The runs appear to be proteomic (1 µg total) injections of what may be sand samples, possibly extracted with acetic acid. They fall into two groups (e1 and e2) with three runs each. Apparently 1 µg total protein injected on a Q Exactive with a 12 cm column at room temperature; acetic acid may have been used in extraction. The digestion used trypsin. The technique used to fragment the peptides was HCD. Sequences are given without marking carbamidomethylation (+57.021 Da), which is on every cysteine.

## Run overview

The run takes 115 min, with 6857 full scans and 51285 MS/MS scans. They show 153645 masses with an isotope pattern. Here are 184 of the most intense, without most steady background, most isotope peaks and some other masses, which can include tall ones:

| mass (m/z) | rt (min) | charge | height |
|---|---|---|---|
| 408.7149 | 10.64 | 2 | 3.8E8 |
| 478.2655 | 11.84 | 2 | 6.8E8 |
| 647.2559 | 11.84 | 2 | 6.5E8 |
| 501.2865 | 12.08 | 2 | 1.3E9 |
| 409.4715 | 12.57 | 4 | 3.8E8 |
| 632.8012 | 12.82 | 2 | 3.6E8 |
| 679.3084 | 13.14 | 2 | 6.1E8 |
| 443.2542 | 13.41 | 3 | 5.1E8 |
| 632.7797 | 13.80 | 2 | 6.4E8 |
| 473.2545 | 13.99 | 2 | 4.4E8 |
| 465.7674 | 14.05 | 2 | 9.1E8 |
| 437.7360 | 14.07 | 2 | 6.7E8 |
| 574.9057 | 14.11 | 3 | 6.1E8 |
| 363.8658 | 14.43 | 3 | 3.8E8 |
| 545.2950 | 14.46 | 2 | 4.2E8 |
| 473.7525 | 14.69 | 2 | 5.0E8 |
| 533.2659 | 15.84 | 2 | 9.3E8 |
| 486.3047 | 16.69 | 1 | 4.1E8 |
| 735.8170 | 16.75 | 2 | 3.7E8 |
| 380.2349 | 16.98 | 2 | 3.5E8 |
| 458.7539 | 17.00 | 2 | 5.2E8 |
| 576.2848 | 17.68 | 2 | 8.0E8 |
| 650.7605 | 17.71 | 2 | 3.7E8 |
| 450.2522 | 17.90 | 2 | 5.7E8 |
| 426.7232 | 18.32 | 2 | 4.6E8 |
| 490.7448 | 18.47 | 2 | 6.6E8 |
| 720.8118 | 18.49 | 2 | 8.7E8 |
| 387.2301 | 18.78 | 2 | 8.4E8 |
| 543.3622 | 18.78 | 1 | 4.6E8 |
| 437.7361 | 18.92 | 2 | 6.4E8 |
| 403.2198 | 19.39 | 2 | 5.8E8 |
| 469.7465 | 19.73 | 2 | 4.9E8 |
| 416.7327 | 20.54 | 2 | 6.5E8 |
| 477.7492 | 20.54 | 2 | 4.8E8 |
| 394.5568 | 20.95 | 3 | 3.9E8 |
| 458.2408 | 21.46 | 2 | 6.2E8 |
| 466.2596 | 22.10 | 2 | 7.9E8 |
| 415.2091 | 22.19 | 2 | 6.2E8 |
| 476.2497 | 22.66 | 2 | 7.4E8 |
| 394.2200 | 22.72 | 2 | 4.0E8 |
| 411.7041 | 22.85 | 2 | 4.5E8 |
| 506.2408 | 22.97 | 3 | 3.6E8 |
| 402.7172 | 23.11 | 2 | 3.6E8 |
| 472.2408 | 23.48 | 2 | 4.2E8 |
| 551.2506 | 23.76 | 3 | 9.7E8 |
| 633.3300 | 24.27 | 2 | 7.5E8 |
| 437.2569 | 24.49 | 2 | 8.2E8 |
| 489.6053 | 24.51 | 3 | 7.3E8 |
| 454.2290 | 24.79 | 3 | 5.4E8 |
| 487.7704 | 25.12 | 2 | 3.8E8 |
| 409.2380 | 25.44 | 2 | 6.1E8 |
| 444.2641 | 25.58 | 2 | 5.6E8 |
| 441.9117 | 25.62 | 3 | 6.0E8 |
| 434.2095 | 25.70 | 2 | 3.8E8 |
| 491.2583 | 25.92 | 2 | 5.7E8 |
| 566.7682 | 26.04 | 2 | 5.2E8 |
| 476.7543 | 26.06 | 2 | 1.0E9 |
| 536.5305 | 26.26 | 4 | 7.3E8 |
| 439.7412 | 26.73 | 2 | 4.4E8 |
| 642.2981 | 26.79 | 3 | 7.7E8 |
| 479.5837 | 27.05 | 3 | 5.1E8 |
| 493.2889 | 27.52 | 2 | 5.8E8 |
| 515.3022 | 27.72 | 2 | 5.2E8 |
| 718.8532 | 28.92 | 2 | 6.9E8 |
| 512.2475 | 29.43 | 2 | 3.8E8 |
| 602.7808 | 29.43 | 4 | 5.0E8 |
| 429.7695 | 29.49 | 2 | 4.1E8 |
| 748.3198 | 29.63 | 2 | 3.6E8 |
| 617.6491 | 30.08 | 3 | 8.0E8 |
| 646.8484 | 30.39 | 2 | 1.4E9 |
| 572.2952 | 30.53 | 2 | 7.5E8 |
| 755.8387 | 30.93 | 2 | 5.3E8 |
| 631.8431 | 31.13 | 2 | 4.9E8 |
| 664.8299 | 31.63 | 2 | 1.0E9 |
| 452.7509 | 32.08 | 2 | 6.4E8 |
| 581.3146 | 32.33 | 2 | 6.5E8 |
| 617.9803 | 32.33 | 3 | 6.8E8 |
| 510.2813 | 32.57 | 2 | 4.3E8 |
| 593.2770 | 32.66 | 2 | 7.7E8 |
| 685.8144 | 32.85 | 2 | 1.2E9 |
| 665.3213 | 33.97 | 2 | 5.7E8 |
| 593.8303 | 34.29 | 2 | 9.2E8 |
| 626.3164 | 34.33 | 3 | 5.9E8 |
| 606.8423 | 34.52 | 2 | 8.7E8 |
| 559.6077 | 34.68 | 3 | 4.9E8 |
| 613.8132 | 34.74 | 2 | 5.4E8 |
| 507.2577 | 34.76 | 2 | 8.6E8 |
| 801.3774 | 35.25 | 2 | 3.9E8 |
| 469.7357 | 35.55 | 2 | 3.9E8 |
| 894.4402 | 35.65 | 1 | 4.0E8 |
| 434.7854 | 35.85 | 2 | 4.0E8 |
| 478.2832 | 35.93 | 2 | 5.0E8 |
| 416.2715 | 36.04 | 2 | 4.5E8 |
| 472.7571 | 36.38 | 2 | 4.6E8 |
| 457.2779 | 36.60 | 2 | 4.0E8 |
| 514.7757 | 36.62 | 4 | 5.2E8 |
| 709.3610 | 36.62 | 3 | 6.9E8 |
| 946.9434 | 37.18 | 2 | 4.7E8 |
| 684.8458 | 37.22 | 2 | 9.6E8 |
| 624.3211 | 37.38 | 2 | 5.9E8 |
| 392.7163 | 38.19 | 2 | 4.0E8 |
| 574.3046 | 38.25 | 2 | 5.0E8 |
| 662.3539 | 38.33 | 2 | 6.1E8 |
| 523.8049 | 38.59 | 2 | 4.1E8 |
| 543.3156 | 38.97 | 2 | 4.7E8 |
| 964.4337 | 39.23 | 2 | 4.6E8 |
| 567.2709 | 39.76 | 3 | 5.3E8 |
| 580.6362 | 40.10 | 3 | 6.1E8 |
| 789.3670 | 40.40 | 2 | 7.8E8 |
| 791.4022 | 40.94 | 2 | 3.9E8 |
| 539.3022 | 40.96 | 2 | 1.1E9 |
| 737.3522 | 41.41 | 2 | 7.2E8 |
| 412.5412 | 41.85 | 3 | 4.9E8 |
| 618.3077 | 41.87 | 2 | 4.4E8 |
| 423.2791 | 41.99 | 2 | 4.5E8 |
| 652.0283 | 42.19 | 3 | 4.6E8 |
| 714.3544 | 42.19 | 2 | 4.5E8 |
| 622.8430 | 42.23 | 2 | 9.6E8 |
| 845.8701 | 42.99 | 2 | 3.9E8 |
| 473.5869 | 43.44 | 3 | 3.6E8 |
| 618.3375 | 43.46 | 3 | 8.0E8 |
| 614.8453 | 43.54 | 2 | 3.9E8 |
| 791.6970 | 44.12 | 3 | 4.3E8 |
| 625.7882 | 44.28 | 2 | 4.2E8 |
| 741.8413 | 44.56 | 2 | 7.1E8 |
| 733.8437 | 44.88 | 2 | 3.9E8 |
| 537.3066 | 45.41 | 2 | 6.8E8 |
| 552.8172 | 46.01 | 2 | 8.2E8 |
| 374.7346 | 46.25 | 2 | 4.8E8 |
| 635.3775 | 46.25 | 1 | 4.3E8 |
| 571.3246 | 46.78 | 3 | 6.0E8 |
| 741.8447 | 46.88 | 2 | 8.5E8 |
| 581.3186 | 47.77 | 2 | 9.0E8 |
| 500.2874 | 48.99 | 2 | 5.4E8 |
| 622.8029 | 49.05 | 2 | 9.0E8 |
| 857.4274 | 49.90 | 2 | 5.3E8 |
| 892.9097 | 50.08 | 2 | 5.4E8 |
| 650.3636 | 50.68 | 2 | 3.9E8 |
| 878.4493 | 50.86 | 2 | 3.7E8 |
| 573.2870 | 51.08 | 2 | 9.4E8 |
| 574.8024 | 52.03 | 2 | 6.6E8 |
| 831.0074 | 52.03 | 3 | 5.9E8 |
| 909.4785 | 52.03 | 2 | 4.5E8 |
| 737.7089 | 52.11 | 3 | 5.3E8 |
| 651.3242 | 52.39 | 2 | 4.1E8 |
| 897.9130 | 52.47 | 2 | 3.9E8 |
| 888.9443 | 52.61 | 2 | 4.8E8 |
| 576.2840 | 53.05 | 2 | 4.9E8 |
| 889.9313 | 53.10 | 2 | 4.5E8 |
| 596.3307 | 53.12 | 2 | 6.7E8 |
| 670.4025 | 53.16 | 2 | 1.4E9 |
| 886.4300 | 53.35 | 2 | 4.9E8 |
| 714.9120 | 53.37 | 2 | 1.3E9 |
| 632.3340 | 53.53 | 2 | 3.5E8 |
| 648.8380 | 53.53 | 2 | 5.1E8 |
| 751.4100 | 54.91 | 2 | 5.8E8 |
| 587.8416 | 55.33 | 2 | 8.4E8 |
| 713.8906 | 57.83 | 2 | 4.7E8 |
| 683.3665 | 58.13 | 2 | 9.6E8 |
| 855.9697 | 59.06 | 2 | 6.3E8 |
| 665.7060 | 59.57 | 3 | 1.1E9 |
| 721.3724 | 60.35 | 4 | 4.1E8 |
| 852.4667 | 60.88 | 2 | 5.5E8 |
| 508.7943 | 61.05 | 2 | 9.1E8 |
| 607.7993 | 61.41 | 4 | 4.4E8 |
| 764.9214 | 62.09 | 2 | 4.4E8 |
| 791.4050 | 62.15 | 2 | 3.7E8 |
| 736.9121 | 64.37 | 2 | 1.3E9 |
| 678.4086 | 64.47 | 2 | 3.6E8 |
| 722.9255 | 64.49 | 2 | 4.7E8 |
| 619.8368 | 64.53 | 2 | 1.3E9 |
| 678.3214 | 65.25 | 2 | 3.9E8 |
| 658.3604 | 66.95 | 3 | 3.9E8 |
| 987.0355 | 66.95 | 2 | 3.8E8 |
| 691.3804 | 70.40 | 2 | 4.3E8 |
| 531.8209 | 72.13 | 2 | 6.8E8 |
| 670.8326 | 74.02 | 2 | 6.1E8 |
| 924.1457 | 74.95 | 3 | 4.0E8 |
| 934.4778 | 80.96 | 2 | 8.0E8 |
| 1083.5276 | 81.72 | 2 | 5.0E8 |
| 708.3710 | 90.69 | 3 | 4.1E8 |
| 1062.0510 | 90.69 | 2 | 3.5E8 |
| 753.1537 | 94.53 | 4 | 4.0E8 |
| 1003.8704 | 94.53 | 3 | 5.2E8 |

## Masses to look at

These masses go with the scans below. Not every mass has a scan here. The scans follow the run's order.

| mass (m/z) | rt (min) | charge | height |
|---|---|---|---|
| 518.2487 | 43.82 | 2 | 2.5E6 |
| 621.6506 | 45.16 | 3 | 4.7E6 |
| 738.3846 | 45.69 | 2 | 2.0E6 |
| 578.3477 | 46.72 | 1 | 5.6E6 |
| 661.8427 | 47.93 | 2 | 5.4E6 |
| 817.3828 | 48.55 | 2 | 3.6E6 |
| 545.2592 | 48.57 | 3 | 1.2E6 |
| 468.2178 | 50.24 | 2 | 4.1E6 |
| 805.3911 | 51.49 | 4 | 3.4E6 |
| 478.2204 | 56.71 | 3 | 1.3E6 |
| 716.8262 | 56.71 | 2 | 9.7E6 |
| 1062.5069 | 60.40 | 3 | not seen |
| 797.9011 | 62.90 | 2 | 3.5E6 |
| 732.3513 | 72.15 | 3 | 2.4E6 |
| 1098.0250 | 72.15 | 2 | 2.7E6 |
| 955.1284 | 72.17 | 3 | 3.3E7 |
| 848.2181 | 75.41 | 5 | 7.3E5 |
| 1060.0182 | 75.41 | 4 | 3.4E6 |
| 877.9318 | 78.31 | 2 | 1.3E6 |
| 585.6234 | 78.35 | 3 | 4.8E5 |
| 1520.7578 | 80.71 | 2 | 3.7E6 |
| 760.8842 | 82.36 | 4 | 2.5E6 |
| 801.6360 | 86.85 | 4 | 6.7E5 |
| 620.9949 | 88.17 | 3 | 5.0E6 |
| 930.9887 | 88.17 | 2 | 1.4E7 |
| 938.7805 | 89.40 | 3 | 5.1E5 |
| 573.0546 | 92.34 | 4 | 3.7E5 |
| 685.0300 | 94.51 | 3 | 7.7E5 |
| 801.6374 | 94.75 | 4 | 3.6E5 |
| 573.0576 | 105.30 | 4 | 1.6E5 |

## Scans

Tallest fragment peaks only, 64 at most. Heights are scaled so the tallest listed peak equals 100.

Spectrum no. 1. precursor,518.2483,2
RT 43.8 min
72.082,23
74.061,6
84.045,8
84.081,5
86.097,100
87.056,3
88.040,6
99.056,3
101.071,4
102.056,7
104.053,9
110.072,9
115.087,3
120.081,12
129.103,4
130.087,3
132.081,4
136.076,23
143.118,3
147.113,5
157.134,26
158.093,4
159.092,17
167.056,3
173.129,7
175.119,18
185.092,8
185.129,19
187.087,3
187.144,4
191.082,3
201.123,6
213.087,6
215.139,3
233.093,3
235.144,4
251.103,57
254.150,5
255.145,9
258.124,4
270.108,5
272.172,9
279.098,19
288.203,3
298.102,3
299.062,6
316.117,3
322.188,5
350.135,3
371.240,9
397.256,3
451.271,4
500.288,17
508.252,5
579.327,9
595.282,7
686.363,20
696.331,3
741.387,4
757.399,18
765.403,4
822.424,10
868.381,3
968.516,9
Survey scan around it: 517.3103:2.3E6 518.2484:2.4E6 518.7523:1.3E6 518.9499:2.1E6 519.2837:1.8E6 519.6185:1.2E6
Annotated peaks: y1 +R at 175.12 | y2 +P at 272.17 | y3 +V at 371.24 | y4 +E at 500.29 | y5 +W at 686.36 | y6 +A at 757.40 | b2 +DY at 279.10 | b3 +A at 350.14 | y1-NH3 at 158.09 | y2-NH3 at 255.15 | a1 at 88.04 | a2 at 251.10 | int(AW) at 258.12 | imm. V at 72.08 | imm. E-H2O at 84.05 | imm. E at 102.06 | imm. Y at 136.08 | imm. W at 159.09
ID: DYAWEVPR (0.99)
Probably co-isolated: DPGWQYLR [z=2] - b2 at 213.09 | b3 at 270.11 | y2 at 288.20 | y4 at 579.33 | y5 at 765.40 | y6 at 822.42

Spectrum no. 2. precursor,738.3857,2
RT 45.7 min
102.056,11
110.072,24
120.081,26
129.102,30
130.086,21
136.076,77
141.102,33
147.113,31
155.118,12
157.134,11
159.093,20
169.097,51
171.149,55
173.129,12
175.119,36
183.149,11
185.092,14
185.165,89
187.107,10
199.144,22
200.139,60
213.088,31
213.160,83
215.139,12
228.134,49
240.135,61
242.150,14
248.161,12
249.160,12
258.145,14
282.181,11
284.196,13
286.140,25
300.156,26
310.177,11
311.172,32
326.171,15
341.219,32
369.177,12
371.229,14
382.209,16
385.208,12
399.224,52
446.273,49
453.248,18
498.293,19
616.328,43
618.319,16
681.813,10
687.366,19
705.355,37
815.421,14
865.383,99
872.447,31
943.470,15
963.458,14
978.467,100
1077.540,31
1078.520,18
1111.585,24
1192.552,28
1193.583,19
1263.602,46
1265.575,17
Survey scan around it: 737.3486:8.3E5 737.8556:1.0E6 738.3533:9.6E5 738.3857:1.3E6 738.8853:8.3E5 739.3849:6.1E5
Annotated peaks: y1 +R at 175.12 | y4 +GTL at 446.27 | y6 +GD at 618.32 | y7 +S at 705.36 | y8 +C at 865.38 | y9 +I at 978.47 | y10 +V at 1077.54 | y11 +D at 1192.55 | y12 +A at 1263.60 | b2 +VL at 213.16 | b3 +A at 284.20 | b4 +D at 399.22 | b5 +V at 498.29 | a2 at 185.17 | a4 at 371.23 | int(ADV) at 286.14 | int(LAD) at 300.16
ID: VLADVICSGDGTLR (0.90)

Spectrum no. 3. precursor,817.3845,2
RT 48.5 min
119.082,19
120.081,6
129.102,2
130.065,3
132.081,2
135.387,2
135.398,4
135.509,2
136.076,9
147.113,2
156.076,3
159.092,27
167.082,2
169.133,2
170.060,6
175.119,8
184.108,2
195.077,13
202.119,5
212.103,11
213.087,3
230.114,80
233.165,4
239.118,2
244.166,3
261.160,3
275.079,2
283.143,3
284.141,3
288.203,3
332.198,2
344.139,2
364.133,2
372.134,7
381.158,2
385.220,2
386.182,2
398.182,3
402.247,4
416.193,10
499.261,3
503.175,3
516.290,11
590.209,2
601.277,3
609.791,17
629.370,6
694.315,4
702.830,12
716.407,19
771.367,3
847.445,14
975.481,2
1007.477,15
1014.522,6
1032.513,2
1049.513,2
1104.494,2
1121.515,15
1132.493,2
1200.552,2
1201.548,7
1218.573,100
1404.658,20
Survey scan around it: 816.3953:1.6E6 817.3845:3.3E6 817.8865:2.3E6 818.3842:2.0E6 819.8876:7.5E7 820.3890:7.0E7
Annotated peaks: y1 +R at 175.12 | y2 +I at 288.20 | y3 +N at 402.25 | y4 +N at 516.29 | y5 +I at 629.37 | y6 +S at 716.41 | y7 +M at 847.45 | y8 +C at 1007.48 | y9 +N at 1121.52 | y10 +P at 1218.57 | y10++ at 609.79 | y11 +W at 1404.66 | y11++ at 702.83 | b2 +TQ at 230.11 | b3 +W at 416.19 | y3-NH3 at 385.22 | y4-NH3 at 499.26 | y9-NH3 at 1104.49 | y10-H2O at 1200.55 | y10-NH3 at 1201.55 | y10-NH3++ at 601.28 | y11-NH3++ at 694.32 | b2-H2O at 212.10 | b2-NH3 at 213.09 | b3-H2O at 398.18 | a2 at 202.12 | int(NC) at 275.08 | int(WP) at 284.14 | int(PNC) at 372.13 | int(PNCM) at 503.18 | int(PNCMS) at 590.21 | imm. W at 159.09
ID: TQWPNCMSINNIR (0.99)

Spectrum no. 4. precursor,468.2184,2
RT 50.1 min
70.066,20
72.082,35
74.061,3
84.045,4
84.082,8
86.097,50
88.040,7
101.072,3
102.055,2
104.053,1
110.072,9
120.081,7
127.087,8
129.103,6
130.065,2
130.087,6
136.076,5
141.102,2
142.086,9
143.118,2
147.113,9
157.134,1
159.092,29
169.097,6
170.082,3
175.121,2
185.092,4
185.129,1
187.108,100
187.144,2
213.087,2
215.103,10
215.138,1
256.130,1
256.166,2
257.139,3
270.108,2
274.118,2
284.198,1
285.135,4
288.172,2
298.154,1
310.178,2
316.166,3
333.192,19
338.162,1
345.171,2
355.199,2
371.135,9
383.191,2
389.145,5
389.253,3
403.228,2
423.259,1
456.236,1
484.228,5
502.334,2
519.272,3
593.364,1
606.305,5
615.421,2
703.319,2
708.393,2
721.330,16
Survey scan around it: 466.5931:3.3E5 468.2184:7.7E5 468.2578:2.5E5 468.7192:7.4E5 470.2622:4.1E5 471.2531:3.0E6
Annotated peaks: y1 +K at 147.11 | y2 +W at 333.19 | y3 +W at 519.27 | y4 +S at 606.31 | y5 +D at 721.33 | b2 +DV at 215.10 | y1-H2O at 129.10 | y1-NH3 at 130.09 | y2-NH3 at 316.17 | y5-H2O at 703.32 | a1 at 88.04 | a2 at 187.11 | int(SW) at 274.12 | int(DSW-H2O) at 371.14 | int(DSW) at 389.15 | imm. V at 72.08 | imm. K-NH3 at 84.08 | imm. W at 159.09
ID: DVDSWWK (0.99)

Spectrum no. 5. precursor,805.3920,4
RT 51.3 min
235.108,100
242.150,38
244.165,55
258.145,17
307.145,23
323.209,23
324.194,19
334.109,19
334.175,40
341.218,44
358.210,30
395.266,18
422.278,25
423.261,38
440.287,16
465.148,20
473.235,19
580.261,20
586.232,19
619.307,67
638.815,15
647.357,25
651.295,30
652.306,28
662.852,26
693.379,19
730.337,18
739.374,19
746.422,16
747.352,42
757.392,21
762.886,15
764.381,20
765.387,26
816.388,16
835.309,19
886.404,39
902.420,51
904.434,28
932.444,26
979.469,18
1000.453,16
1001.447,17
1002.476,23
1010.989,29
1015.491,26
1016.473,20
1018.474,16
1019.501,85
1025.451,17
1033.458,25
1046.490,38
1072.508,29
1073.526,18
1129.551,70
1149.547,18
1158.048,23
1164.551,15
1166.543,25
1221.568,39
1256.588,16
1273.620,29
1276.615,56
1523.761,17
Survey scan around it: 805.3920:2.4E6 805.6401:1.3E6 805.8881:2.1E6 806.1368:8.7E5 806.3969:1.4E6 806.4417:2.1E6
Annotated peaks: y5 at 619.31 | y8 +GQQ at 932.44 | y9 +N at 1046.49 | y11 +NI at 1273.62 | y13 +HI at 1523.76 | y18++ at 1019.50 | y20++ +NY at 1158.05 | b2 +QL at 242.15 | b3 +V at 341.22 | b4 +V at 440.29 | b7 +MGE at 757.39 | b8 +M[Oxidation] at 904.43 | b9 +N at 1018.47 | y2-NH3 at 258.15 | y6-NH3 at 730.34 | y11-NH3 at 1256.59 | y18-NH3++ at 1010.99 | y20-NH3++ at 1149.55 | b3-H2O at 323.21 | b3-NH3 at 324.19 | b4-H2O at 422.28 | b4-NH3 at 423.26 | b7-H2O at 739.37 | b9-H2O at 1000.45 | b9-NH3 at 1001.45 | int(GEM[Oxidation]) at 334.11 | int(MGEM[Oxidation]) at 465.15
ID: QLVVMGEM[Oxidation]NYGENTIHININGQQSQEQK (0.85)

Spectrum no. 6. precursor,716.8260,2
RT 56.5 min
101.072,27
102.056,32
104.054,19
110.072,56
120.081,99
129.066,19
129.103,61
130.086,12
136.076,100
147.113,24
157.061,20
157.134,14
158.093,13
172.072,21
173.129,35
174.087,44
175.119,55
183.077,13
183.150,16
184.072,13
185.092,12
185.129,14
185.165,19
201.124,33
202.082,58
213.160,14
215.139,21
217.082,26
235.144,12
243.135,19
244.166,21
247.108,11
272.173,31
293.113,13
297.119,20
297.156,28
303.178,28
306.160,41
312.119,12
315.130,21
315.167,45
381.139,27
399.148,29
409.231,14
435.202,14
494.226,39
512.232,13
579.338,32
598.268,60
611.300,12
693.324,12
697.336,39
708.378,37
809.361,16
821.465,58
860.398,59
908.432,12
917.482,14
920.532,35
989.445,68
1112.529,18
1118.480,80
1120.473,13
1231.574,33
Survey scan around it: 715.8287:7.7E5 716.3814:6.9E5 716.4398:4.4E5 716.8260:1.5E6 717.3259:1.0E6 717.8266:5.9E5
Annotated peaks: y1 +R at 175.12 | y2 +M at 306.16 | y3 +E at 435.20 | y4 +Y at 598.27 | y5 +V at 697.34 | y6 +Y at 860.40 | y7 +E at 989.45 | y8 +E at 1118.48 | y9 +L at 1231.57 | b2 +NS at 202.08 | b3 +L at 315.17 | y1-NH3 at 158.09 | b2-H2O at 184.07 | b3-H2O at 297.16 | a2 at 174.09 | imm. E at 102.06 | imm. M at 104.05 | imm. Y at 136.08
ID: NSLEEYVYEMR (0.99)

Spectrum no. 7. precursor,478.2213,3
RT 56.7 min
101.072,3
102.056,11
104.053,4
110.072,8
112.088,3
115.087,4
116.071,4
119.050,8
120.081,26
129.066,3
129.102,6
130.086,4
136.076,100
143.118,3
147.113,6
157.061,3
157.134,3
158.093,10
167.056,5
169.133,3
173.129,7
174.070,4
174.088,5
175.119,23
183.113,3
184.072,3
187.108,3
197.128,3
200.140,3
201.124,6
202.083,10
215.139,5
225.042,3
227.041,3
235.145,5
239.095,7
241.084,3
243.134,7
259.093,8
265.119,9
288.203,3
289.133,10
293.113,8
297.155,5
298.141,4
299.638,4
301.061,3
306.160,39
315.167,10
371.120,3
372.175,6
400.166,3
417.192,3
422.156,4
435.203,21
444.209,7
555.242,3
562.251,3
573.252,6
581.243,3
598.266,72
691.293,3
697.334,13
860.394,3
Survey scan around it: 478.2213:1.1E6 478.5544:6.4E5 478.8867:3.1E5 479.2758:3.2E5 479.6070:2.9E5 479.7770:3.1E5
Same neutral mass as scan 6, at another charge and at about the same time. The peaks in common include that scan's b2, b3, y1, y2, y3, y4, y5 and y6.
Annotated peaks: y1 +R at 175.12 | y2 +M at 306.16 | y3 +E at 435.20 | y4 +Y at 598.27 | y4++ at 299.64 | y5 +V at 697.33 | y6 +Y at 860.39 | b2 +NS at 202.08 | b3 +L at 315.17 | b4 +E at 444.21 | b5 +E at 573.25 | y1-NH3 at 158.09 | y2-NH3 at 289.13 | y3-H2O at 417.19 | y4-NH3 at 581.24 | b2-H2O at 184.07 | b3-H2O at 297.16 | b3-NH3 at 298.14 | b5-H2O at 555.24 | a2 at 174.09 | int(SL-CO) at 173.13 | int(SL-H2O) at 183.11 | int(SL) at 201.12 | int(LE-CO) at 215.14 | int(EE-H2O) at 241.08 | int(LE) at 243.13 | int(EE) at 259.09 | int(EY-CO) at 265.12 | int(EY) at 293.11 | int(LEE) at 372.18 | int(EEY) at 422.16 | imm. E at 102.06 | imm. M at 104.05 | imm. R-NH3 at 112.09 | imm. Y at 136.08
ID: NSLEEYVYEMR (0.99)

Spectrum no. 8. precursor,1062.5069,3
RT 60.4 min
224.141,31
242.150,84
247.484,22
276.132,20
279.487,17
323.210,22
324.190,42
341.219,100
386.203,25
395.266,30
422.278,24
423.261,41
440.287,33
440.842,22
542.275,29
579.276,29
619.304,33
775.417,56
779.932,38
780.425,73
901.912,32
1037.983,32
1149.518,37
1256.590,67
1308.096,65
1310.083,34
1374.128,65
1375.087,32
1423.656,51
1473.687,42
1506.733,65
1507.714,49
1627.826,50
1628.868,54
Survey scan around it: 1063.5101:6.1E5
Annotated peaks: y5 at 619.30 | y11 at 1256.59 | y13 +HI at 1506.73 | y23++ at 1308.10 | b2 +QL at 242.15 | b3 +V at 341.22 | b4 +V at 440.29 | y3-H2O at 386.20 | b2-H2O at 224.14 | b3-H2O at 323.21 | b3-NH3 at 324.19 | b4-H2O at 422.28 | b4-NH3 at 423.26
ID: QLVVMGEMNYGENTIHIN[Ammonia-loss]INGQQSQEQK (0.15); else QLVVMGEMNYGENTIHININ[Ammonia-loss]GQQSQEQK (0.15); else QLVVMGEMNYGENTIHININGQ[Ammonia-loss]QSQEQK (0.05); else QLVVMGEMNYGENTIHININGQQ[Ammonia-loss]SQEQK (0.05)

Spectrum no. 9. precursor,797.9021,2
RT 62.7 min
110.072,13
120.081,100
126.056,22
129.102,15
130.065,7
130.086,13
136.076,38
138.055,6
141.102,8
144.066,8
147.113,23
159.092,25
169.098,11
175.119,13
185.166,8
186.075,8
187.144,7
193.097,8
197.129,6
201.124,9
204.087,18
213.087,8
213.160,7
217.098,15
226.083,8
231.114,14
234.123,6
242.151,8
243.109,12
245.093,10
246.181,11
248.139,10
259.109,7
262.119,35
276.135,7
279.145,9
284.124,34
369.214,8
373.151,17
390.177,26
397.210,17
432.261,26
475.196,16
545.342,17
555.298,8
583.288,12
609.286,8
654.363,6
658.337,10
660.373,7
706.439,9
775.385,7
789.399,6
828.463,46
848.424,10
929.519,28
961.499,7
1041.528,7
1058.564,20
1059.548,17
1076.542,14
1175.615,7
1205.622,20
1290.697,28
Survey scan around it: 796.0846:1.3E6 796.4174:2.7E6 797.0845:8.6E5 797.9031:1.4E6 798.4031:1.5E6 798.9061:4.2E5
Annotated peaks: y1 +K at 147.11 | y2 +V at 246.18 | y3 +W at 432.26 | y4 +L at 545.34 | y5 +D at 660.37 | y7 +PA at 828.46 | y8 +T at 929.52 | y10 +FE at 1205.62 | b2 +FN at 262.12 | b3 +Q at 390.18 | y1-H2O at 129.10 | y1-NH3 at 130.09 | y9-NH3 at 1041.53 | y11-H2O++ at 658.34 | b2-NH3 at 245.09 | b3-NH3 at 373.15 | a2 at 234.12 | int(PA-CO) at 141.10 | int(PA) at 169.10 | int(NQ) at 243.11 | int(QF-CO) at 248.14 | int(QF) at 276.14 | int(PAD) at 284.12 | int(PADL) at 397.21 | int(PADLW) at 583.29 | imm. F at 120.08 | imm. W at 159.09
ID: FNQFETPADLWVK (0.99)

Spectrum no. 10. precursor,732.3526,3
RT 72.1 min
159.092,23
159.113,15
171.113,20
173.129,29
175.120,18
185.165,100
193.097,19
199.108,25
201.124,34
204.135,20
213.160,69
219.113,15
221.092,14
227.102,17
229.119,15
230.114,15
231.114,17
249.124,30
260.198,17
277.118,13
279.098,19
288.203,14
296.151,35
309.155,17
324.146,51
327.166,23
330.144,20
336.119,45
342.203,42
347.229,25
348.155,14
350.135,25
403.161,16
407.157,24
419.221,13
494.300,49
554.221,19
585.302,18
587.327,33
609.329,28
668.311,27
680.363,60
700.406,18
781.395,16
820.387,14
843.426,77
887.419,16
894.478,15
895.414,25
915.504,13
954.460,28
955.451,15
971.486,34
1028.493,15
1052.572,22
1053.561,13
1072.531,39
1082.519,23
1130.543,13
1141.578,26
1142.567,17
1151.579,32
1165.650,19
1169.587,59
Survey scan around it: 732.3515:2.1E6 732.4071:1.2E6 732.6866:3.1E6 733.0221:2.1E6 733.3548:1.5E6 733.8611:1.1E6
Annotated peaks: y2 +IK at 260.20 | y3 +S at 347.23 | y4 +F at 494.30 | y5 +D at 609.33 | y6 +A at 680.36 | y7 +Y at 843.43 | y8 +Q at 971.49 | y9 +T at 1072.53 | y10 +P at 1169.59 | y10++ at 585.30 | b2 +LV at 213.16 | b3 +E at 342.20 | b8 at 895.41 | y8-NH3 at 954.46 | y10-H2O at 1151.58 | a2 at 185.17 | int(PT-CO) at 171.11 | int(SI-CO) at 173.13 | int(GY-CO) at 193.10 | int(PT) at 199.11 | int(SI) at 201.12 | int(FA) at 219.11 | int(GY) at 221.09 | int(VE) at 229.12 | int(TQ) at 230.11 | int(EF-CO) at 249.12 | int(EF) at 277.12 | int(YD) at 279.10 | int(PTQ-H2O) at 309.16 | int(PTQ) at 327.17 | int(EFA-H2O) at 330.14 | int(GYD) at 336.12 | int(EFA) at 348.16 | int(YAD) at 350.14 | int(AGYD) at 407.16
ID: LVEFAGYDMPTQYADFSIK (0.99)

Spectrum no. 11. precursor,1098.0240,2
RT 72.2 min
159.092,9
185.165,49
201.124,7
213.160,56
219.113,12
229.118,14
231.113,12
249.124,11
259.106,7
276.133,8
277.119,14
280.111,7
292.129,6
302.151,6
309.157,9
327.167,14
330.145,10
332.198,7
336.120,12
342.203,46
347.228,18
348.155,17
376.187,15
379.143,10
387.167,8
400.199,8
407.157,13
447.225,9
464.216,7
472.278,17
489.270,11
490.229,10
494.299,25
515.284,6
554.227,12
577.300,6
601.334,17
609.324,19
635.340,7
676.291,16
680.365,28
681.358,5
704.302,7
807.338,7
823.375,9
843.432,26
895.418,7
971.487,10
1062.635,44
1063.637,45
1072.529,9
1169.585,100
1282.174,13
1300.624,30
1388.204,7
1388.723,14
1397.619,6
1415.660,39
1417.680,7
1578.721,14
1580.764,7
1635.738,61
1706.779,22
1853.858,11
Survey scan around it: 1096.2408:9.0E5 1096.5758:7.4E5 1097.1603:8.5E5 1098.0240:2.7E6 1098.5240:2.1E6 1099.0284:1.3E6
Same neutral mass as scan 10, at another charge and at about the same time. Recurring here: scan 10's y3, y4, y5, y6, y7, y8, y9 and y10.
Annotated peaks: y3 +SIK at 347.23 | y4 +F at 494.30 | y5 +D at 609.32 | y6 +A at 680.37 | y7 +Y at 843.43 | y8 +Q at 971.49 | y9 +T at 1072.53 | y10 +P at 1169.59 | y11 +M at 1300.62 | y12 +D at 1415.66 | y13 +Y at 1578.72 | y14 +G at 1635.74 | y15 +A at 1706.78 | y16 +F at 1853.86 | b2 +LV at 213.16 | b3 +E at 342.20 | b4 +F at 489.27 | b8 at 895.42 | a2 at 185.17 | int(SI) at 201.12 | int(FA) at 219.11 | int(VE) at 229.12 | int(EF-CO) at 249.12 | int(EF-H2O) at 259.11 | int(FAG) at 276.13 | int(EF) at 277.12 | int(QY) at 292.13 | int(PTQ-H2O) at 309.16 | int(PTQ) at 327.17 | int(EFA-H2O) at 330.15 | int(GYD) at 336.12 | int(EFA) at 348.16 | int(VEF) at 376.19 | int(AGYD) at 407.16 | int(VEFA) at 447.23 | int(TQYA) at 464.22 | int(PTQY) at 490.23 | int(PTQYAD) at 676.29
ID: LVEFAGYDMPTQYADFSIK (0.99)

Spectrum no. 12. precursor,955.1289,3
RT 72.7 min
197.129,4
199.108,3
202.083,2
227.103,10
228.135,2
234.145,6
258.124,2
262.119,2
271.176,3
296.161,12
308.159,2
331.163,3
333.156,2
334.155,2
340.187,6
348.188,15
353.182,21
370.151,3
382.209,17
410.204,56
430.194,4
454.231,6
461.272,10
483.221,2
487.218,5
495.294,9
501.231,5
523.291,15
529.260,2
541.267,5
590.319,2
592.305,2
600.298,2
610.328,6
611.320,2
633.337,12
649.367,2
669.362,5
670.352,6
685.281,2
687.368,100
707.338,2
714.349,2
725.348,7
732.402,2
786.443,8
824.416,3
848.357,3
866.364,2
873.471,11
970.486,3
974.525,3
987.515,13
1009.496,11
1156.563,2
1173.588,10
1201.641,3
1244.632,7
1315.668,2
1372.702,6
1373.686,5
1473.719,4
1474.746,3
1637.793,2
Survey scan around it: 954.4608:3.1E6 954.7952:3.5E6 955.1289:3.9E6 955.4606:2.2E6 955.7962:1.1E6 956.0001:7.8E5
Annotated peaks: nothing assigned
ID: no confident match

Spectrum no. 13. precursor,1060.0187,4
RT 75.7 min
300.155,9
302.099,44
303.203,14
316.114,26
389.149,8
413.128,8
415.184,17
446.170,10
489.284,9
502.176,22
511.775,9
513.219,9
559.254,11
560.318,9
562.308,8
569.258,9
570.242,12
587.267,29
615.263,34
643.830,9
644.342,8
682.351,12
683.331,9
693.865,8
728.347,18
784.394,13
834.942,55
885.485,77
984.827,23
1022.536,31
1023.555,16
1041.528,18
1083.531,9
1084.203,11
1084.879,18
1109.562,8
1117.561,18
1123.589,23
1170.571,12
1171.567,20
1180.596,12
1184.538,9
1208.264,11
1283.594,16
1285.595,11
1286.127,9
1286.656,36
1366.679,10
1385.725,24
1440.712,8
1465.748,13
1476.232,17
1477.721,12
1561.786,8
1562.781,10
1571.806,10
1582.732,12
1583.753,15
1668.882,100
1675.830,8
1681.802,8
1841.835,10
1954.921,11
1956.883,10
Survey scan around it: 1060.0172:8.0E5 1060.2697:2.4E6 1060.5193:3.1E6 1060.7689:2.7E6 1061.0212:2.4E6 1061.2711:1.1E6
Annotated peaks: y3 +VGK at 303.20 | y4 +W at 489.28 | y5 +A at 560.32 | y8 +PEV at 885.49 | y9 +H at 1022.54 | y9++ at 511.78 | y10 +T at 1123.59 | y11 +Y at 1286.66 | y11++ at 643.83 | y12 +V at 1385.73 | y15 +PSV at 1668.88 | y15++ at 834.94 | y26++ at 1440.71 | y27++ +A at 1476.23 | y30+++ +EGI at 1084.20 | y32+++ +CV at 1170.57 | y33+++ +L at 1208.26 | b3 +AED at 316.11 | b5 +EG at 502.18 | b6 +I at 615.26 | b7 +L at 728.35 | a6 at 587.27 | int(EGI) at 300.16 | int(DEG) at 302.10 | int(CVE) at 389.15 | int(DEGI) at 415.18 | int(CVEG) at 446.17 | int(PEVAWV) at 682.35
ID: AEDEGILCVEGIAGGPVHIDYNCVPSVVYTHPEVAWVGK (0.90)

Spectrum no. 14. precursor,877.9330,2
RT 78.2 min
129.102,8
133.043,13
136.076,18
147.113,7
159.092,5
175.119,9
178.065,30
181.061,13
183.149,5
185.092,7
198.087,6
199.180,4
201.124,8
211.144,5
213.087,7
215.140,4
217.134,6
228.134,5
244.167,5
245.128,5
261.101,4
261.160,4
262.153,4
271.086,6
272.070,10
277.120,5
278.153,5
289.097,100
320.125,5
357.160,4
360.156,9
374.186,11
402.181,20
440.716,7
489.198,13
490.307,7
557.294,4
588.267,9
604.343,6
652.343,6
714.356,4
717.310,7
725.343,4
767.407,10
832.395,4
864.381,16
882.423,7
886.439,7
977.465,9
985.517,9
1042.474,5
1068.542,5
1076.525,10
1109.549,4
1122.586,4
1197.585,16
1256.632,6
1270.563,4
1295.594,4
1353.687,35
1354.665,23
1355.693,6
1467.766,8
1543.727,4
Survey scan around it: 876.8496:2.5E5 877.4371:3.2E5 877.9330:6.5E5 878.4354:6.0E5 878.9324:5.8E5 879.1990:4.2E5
Annotated peaks: y1 +K at 147.11 | y2 +M at 278.15 | y4 +LV at 490.31 | y9 at 1109.55 | y10 +F at 1256.63 | y11 +P at 1353.69 | b2 +CQ at 289.10 | b3 +I at 402.18 | y1-H2O at 129.10 | b2-H2O at 271.09 | b2-NH3 at 272.07 | a1 at 133.04 | a2 at 261.10 | a3 at 374.19 | int(PFD) at 360.16 | int(PFDE) at 489.20 | int(PFDEV) at 588.27 | int(PFDEVE) at 717.31
ID: CQIPFDEVEFLVMK (0.99)

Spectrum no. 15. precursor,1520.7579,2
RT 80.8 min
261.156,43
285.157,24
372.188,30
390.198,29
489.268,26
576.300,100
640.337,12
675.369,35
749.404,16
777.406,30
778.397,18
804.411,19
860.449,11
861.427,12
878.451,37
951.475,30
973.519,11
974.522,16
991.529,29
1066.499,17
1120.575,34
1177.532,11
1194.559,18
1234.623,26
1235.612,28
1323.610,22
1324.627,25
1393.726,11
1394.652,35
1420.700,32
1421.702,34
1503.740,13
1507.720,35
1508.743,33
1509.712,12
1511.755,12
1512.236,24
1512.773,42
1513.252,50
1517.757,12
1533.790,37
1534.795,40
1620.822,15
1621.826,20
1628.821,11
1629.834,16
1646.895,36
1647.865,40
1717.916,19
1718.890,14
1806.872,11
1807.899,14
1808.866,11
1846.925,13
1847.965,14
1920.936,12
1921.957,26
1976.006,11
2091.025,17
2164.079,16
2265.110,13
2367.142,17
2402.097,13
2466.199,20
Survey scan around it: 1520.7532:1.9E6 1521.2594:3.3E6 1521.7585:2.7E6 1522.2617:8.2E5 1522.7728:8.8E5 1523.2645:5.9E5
Annotated peaks: y2 +NK at 261.16 | y3 +E at 390.20 | y4 +V at 489.27 | y5 +S at 576.30 | y6 +V at 675.37 | y7 +E at 804.41 | y8 +F at 951.48 | y9 +D at 1066.50 | y10 +Q at 1194.56 | y11 +E at 1323.61 | y12 +A at 1394.65 | y13 +L at 1507.72 | y14 +L at 1620.82 | y15 +W at 1806.87 | y16 +N at 1920.94 | b3 +GNI at 285.16 | b6 +LNQ at 640.34 | b7 +H at 777.41 | b8 +T at 878.45 | b9 +L at 991.53 | b10 +E at 1120.58 | b11 +N at 1234.62 | b12 +W at 1420.70 | b13 +L at 1533.79 | b14 +L at 1646.90 | b15 +A at 1717.92 | b16 +E at 1846.93 | y3-H2O at 372.19 | y10-NH3 at 1177.53 | b8-H2O at 860.45 | b8-NH3 at 861.43 | b9-H2O at 973.52 | b9-NH3 at 974.52 | b14-NH3 at 1629.83 | a7 at 749.40 | parent-H2O++ at 1511.76 | parent-NH3++ at 1512.24 | b12 iso1 at 1421.70 | b13 iso1 at 1534.80 | y14 iso1 at 1621.83
ID: GNILNQHTLENWLLAEQDFEVSVENK (0.99)

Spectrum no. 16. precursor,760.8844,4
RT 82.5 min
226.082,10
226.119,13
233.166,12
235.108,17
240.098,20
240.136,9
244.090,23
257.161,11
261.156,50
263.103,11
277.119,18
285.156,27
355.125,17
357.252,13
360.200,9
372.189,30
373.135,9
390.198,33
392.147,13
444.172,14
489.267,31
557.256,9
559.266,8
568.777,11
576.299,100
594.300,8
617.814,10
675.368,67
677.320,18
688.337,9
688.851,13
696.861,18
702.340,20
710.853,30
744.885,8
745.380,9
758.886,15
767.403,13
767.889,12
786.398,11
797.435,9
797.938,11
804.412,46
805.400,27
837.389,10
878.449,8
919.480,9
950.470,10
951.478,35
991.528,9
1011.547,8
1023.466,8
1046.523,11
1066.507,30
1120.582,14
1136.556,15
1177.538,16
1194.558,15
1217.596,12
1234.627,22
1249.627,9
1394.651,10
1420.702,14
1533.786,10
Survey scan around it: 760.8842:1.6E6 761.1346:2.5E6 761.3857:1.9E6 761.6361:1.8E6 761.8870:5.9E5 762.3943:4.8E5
Same neutral mass as scan 15, at another charge, but 2 min later. The peaks in common include that scan's y4, y5, y6, y7, y8, y9, y10 and y12.
Annotated peaks: y2 +NK at 261.16 | y3 +E at 390.20 | y4 +V at 489.27 | y5 +S at 576.30 | y6 +V at 675.37 | y7 +E at 804.41 | y8 +F at 951.48 | y9 +D at 1066.51 | y10 +Q at 1194.56 | y12 +AE at 1394.65 | b3 +GNI at 285.16 | b8 at 878.45 | b9 +L at 991.53 | b10 +E at 1120.58 | b11 +N at 1234.63 | b11++ at 617.81 | b12 +W at 1420.70 | b12++ at 710.85 | b13 +L at 1533.79 | b13++ at 767.40 | y3-H2O at 372.19 | y7-H2O at 786.40 | y10-NH3 at 1177.54 | b11-NH3 at 1217.60 | b12-NH3++ at 702.34 | b13-NH3++ at 758.89 | a3 at 257.16 | int(DF-CO) at 235.11 | int(DF) at 263.10 | int(FE) at 277.12 | int(EQD-H2O) at 355.13 | int(EQD) at 373.14 | int(DFE) at 392.15 | int(AEQD) at 444.17
ID: GNILNQHTLENWLLAEQDFEVSVENK (0.99)

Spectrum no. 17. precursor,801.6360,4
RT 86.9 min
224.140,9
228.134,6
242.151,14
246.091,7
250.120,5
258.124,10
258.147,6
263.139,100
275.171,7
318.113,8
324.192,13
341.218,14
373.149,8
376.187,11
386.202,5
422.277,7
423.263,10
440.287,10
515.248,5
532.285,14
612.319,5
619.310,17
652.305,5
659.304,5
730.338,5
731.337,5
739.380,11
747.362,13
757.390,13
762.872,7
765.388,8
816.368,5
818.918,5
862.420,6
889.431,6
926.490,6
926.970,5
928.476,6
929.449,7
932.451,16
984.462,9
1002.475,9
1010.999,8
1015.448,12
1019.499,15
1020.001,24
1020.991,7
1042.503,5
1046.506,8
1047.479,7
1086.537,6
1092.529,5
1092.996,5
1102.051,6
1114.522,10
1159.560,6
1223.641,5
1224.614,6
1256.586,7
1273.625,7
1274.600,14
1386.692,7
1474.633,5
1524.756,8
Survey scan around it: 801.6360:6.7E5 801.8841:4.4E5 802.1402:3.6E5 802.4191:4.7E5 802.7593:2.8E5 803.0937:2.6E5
Against scan 5, the neutral mass is about 15.02 Da lighter. The peaks in common include that scan's b2, b3, b4, b7, y5 and y8.
Annotated peaks: y2 +QK at 275.17 | y5 +SQE at 619.31 | y6 +Q at 747.36 | y8 +GQ at 932.45 | y9 +N[Deamidated] at 1047.48 | y11 +NI at 1274.60 | y13 +HI at 1524.76 | y13++ at 762.87 | y16++ +NTI at 926.97 | y18++ +GE at 1020.00 | y21+++ +MNY at 816.37 | b2 +QL at 242.15 | b3 +V at 341.22 | b4 +V at 440.29 | b7 +MGE at 757.39 | b9 +MN at 1002.48 | y2-NH3 at 258.15 | y3-H2O at 386.20 | y4-NH3 at 515.25 | y4-NH3++ at 258.12 | y6-NH3 at 730.34 | y11-H2O at 1256.59 | y18-H2O++ at 1011.00 | y19-H2O++ at 1092.53 | y19-NH3++ at 1093.00 | b2-H2O at 224.14 | b3-NH3 at 324.19 | b4-H2O at 422.28 | b4-NH3 at 423.26 | b7-H2O at 739.38 | b9-H2O at 984.46 | int(IN) at 228.13 | int(MN) at 246.09 | int(MGE) at 318.11
ID: QLVVMGEMNYGENTIHININ[Deamidated]GQQSQEQK (0.85); else QLVVMGEMNYGENTIHIN[Deamidated]INGQQSQEQK (0.10)

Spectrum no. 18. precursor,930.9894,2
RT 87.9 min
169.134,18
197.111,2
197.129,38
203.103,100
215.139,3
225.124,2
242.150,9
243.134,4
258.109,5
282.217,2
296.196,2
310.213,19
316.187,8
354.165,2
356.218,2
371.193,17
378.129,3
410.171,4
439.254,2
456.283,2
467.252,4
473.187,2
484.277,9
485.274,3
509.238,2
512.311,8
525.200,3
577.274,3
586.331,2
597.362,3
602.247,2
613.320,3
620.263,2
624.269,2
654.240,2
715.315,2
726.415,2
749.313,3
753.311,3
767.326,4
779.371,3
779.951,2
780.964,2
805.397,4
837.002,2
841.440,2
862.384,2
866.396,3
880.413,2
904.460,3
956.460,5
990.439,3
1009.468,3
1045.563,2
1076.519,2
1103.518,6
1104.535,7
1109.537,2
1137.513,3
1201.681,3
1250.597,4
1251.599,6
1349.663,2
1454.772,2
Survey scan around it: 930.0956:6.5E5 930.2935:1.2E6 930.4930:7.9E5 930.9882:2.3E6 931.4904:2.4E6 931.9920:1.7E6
Annotated peaks: y2 +PS at 203.10 | y3 +I at 316.19 | y5 +PV at 512.31 | b2 +IQ at 242.15 | b3 +E at 371.19 | b4 +I at 484.28 | b5 +L at 597.36 | b7 +ED at 841.44 | b8 +D at 956.46 | b9 +F at 1103.52 | b10 +F at 1250.60 | b11 +V at 1349.66 | b2-NH3 at 225.12 | b3-NH3 at 354.17 | b4-NH3 at 467.25 | a4 at 456.28 | int(VP-CO) at 169.13 | int(VP) at 197.13 | int(EI-CO) at 215.14 | int(EI) at 243.13 | int(QE) at 258.11 | int(VPV) at 296.20 | int(PVI) at 310.21 | int(EIL) at 356.22 | int(DDF) at 378.13 | int(DFF) at 410.17 | int(LEDD) at 473.19 | int(DFFV) at 509.24 | int(DDFF) at 525.20 | b10 iso1 at 1251.60
ID: IQEILEDDFFVPVIPS (0.99)

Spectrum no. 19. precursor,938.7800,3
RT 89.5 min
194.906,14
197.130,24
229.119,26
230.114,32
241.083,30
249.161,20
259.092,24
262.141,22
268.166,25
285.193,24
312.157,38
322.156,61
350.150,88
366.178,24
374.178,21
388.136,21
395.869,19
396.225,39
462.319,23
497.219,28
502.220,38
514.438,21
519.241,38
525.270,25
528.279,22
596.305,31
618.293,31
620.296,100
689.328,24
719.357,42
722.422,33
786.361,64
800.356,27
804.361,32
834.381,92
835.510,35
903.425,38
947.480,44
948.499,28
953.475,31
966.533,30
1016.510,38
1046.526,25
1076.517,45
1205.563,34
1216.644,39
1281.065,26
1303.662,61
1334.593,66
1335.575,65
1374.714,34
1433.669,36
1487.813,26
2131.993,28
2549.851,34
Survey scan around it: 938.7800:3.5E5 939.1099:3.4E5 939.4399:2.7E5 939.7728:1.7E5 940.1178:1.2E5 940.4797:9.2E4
Annotated peaks: y2 +DK at 262.14 | y4 +QE at 519.24 | y5 +T at 620.30 | y6 +V at 719.36 | y7 +D at 834.38 | y8 +L at 947.48 | y9 +E at 1076.52 | y10 +E at 1205.56 | y11 +E at 1334.59 | y12 +V at 1433.67 | b2 +YW at 350.15 | b3 +F at 497.22 | b6 +FAA at 786.36 | y4-NH3 at 502.22 | a2 at 322.16 | int(PV) at 197.13 | int(VE) at 229.12 | int(TQ) at 230.11 | int(EE-H2O) at 241.08 | int(EE) at 259.09 | int(APV) at 268.17 | int(EEE) at 388.14 | int(PVAQ) at 396.23 | int(PVAQE) at 525.27 | int(PVAQEA) at 596.31
ID: YWFFAAPVAQEAVEEELDVTQEDK (0.99)

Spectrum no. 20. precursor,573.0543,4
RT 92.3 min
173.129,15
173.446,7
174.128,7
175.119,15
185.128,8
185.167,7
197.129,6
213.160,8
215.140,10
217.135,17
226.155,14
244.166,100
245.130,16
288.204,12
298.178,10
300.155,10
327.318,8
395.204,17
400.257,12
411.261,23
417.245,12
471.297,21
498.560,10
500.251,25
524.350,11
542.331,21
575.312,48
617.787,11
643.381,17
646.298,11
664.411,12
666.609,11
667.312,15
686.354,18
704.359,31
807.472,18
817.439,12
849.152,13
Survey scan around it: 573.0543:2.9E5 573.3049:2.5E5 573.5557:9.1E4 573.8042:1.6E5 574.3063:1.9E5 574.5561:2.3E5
Annotated peaks: y1 +R at 175.12 | y2 +L at 288.20 | y3 +E at 417.25 | y5 +GT at 575.31 | y6 +E at 704.36 | y7 +L at 817.44 | b4 at 411.26 | b5 +I at 524.35 | y6-H2O at 686.35 | b7-H2O at 664.41 | int(PTV) at 298.18 | int(LEG) at 300.16
ID: IPTVISAEGQFSLELEGTELR (0.90)

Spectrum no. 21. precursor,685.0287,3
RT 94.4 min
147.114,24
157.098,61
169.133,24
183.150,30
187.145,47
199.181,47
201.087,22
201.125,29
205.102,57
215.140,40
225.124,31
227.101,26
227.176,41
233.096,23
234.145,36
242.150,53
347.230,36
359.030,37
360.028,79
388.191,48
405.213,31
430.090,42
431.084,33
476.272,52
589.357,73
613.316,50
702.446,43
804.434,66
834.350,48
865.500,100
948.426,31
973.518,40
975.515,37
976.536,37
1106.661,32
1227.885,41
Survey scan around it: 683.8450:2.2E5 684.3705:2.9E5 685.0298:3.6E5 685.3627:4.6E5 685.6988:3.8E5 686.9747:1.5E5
Annotated peaks: y1 +K at 147.11 | y2 +S at 234.15 | y3 +L at 347.23 | y4 +E at 476.27 | y5 +L at 589.36 | y6 +L at 702.45 | y7 +Y at 865.50 | y9 +IQ at 1106.66 | b2 +TM at 233.10 | b7 at 834.35 | y8-NH3 at 976.54 | a2 at 205.10 | int(IQY) at 405.21
ID: TMAEQCIIIQYLLELSK (0.99)

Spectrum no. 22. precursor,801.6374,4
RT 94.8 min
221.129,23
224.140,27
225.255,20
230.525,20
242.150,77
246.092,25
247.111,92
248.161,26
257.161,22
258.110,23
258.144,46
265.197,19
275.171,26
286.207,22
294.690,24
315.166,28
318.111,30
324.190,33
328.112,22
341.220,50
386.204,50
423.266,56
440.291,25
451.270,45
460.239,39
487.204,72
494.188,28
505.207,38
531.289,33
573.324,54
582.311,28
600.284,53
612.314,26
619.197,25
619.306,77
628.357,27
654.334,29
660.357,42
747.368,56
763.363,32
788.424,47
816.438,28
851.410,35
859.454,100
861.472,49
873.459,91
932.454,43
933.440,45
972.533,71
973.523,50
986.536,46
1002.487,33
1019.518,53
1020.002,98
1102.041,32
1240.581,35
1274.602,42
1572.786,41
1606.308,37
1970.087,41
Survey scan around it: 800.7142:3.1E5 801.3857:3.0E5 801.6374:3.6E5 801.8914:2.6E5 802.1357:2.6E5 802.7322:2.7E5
Same precursor as scan 17, but 8 min later. The peaks in common include scan 17's b4, b9, y2, y5, y6, y8, y11 and y18++.
Annotated peaks: y2 +QK at 275.17 | y5 +SQE at 619.31 | y6 +Q at 747.37 | y8 +GQ at 932.45 | y11 +NIN[Deamidated] at 1274.60 | y18++ at 1020.00 | b2 +QL at 242.15 | b3 +V at 341.22 | b4 +V at 440.29 | b6 +MG at 628.36 | b9 +EMN at 1002.49 | y2-H2O at 257.16 | y2-NH3 at 258.14 | y3-H2O at 386.20 | b2-H2O at 224.14 | b3-NH3 at 324.19 | b4-NH3 at 423.27
ID: QLVVMGEMNYGENTIHININ[Deamidated]GQQSQEQK (0.70); else QLVVMGEMNYGENTIHIN[Deamidated]INGQQSQEQK (0.15)

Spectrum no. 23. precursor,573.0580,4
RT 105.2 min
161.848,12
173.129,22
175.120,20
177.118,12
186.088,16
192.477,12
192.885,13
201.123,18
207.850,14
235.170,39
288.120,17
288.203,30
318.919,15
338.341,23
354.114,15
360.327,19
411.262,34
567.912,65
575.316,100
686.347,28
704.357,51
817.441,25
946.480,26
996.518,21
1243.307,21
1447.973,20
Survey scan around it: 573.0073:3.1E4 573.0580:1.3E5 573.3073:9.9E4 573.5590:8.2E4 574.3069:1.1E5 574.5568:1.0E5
The same precursor as scan 20, but 13 min later. Recurring here: that scan's b4, y1, y2, y5, y6 and y7.
Annotated peaks: y1 +R at 175.12 | y2 +L at 288.20 | y5 +GTE at 575.32 | y6 +E at 704.36 | y7 +L at 817.44 | y8 +E at 946.48 | b4 at 411.26 | y6-H2O at 686.35 | int(TV-CO) at 173.13 | int(GQ) at 186.09 | int(TV) at 201.12 | int(SAE) at 288.12
ID: IPTVISAEGQFSLELEGTELR (0.90)

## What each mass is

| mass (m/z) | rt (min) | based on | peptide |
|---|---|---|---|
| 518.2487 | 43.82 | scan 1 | DYAWEVPR |
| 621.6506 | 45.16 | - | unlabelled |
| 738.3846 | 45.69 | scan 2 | VLADVICSGDGTLR |
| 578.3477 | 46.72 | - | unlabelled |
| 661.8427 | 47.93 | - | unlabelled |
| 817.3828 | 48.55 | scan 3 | TQWPNCMSINNIR |
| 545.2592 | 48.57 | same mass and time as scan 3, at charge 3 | TQWPNCMSINNIR |
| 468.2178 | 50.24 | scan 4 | DVDSWWK |
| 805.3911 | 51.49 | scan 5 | QLVVMGEM[Oxidation]NYGENTIHININGQQSQEQK |
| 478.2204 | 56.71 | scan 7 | NSLEEYVYEMR |
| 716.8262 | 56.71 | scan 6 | NSLEEYVYEMR |
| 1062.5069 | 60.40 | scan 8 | QLVVMGEMNYGENTIHIN[Ammonia-loss]INGQQSQEQK (only a guess) |
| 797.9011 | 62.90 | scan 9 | FNQFETPADLWVK |
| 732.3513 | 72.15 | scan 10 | LVEFAGYDMPTQYADFSIK |
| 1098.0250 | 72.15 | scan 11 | LVEFAGYDMPTQYADFSIK |
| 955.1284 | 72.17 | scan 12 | unlabelled |
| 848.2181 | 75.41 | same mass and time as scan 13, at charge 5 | AEDEGILCVEGIAGGPVHIDYNCVPSVVYTHPEVAWVGK |
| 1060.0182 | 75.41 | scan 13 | AEDEGILCVEGIAGGPVHIDYNCVPSVVYTHPEVAWVGK |
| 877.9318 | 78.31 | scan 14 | CQIPFDEVEFLVMK |
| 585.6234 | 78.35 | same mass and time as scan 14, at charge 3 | CQIPFDEVEFLVMK |
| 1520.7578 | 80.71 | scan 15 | GNILNQHTLENWLLAEQDFEVSVENK |
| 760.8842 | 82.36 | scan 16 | GNILNQHTLENWLLAEQDFEVSVENK |
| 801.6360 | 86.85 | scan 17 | QLVVMGEMNYGENTIHININ[Deamidated]GQQSQEQK (site uncertain) |
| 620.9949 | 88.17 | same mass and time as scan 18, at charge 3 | IQEILEDDFFVPVIPS |
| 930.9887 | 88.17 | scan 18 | IQEILEDDFFVPVIPS |
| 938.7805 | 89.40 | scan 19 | YWFFAAPVAQEAVEEELDVTQEDK |
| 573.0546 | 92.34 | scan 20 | IPTVISAEGQFSLELEGTELR |
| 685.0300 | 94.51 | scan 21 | TMAEQCIIIQYLLELSK |
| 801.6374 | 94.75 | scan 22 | QLVVMGEMNYGENTIHININ[Deamidated]GQQSQEQK (site uncertain) |
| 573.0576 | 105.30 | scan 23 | IPTVISAEGQFSLELEGTELR |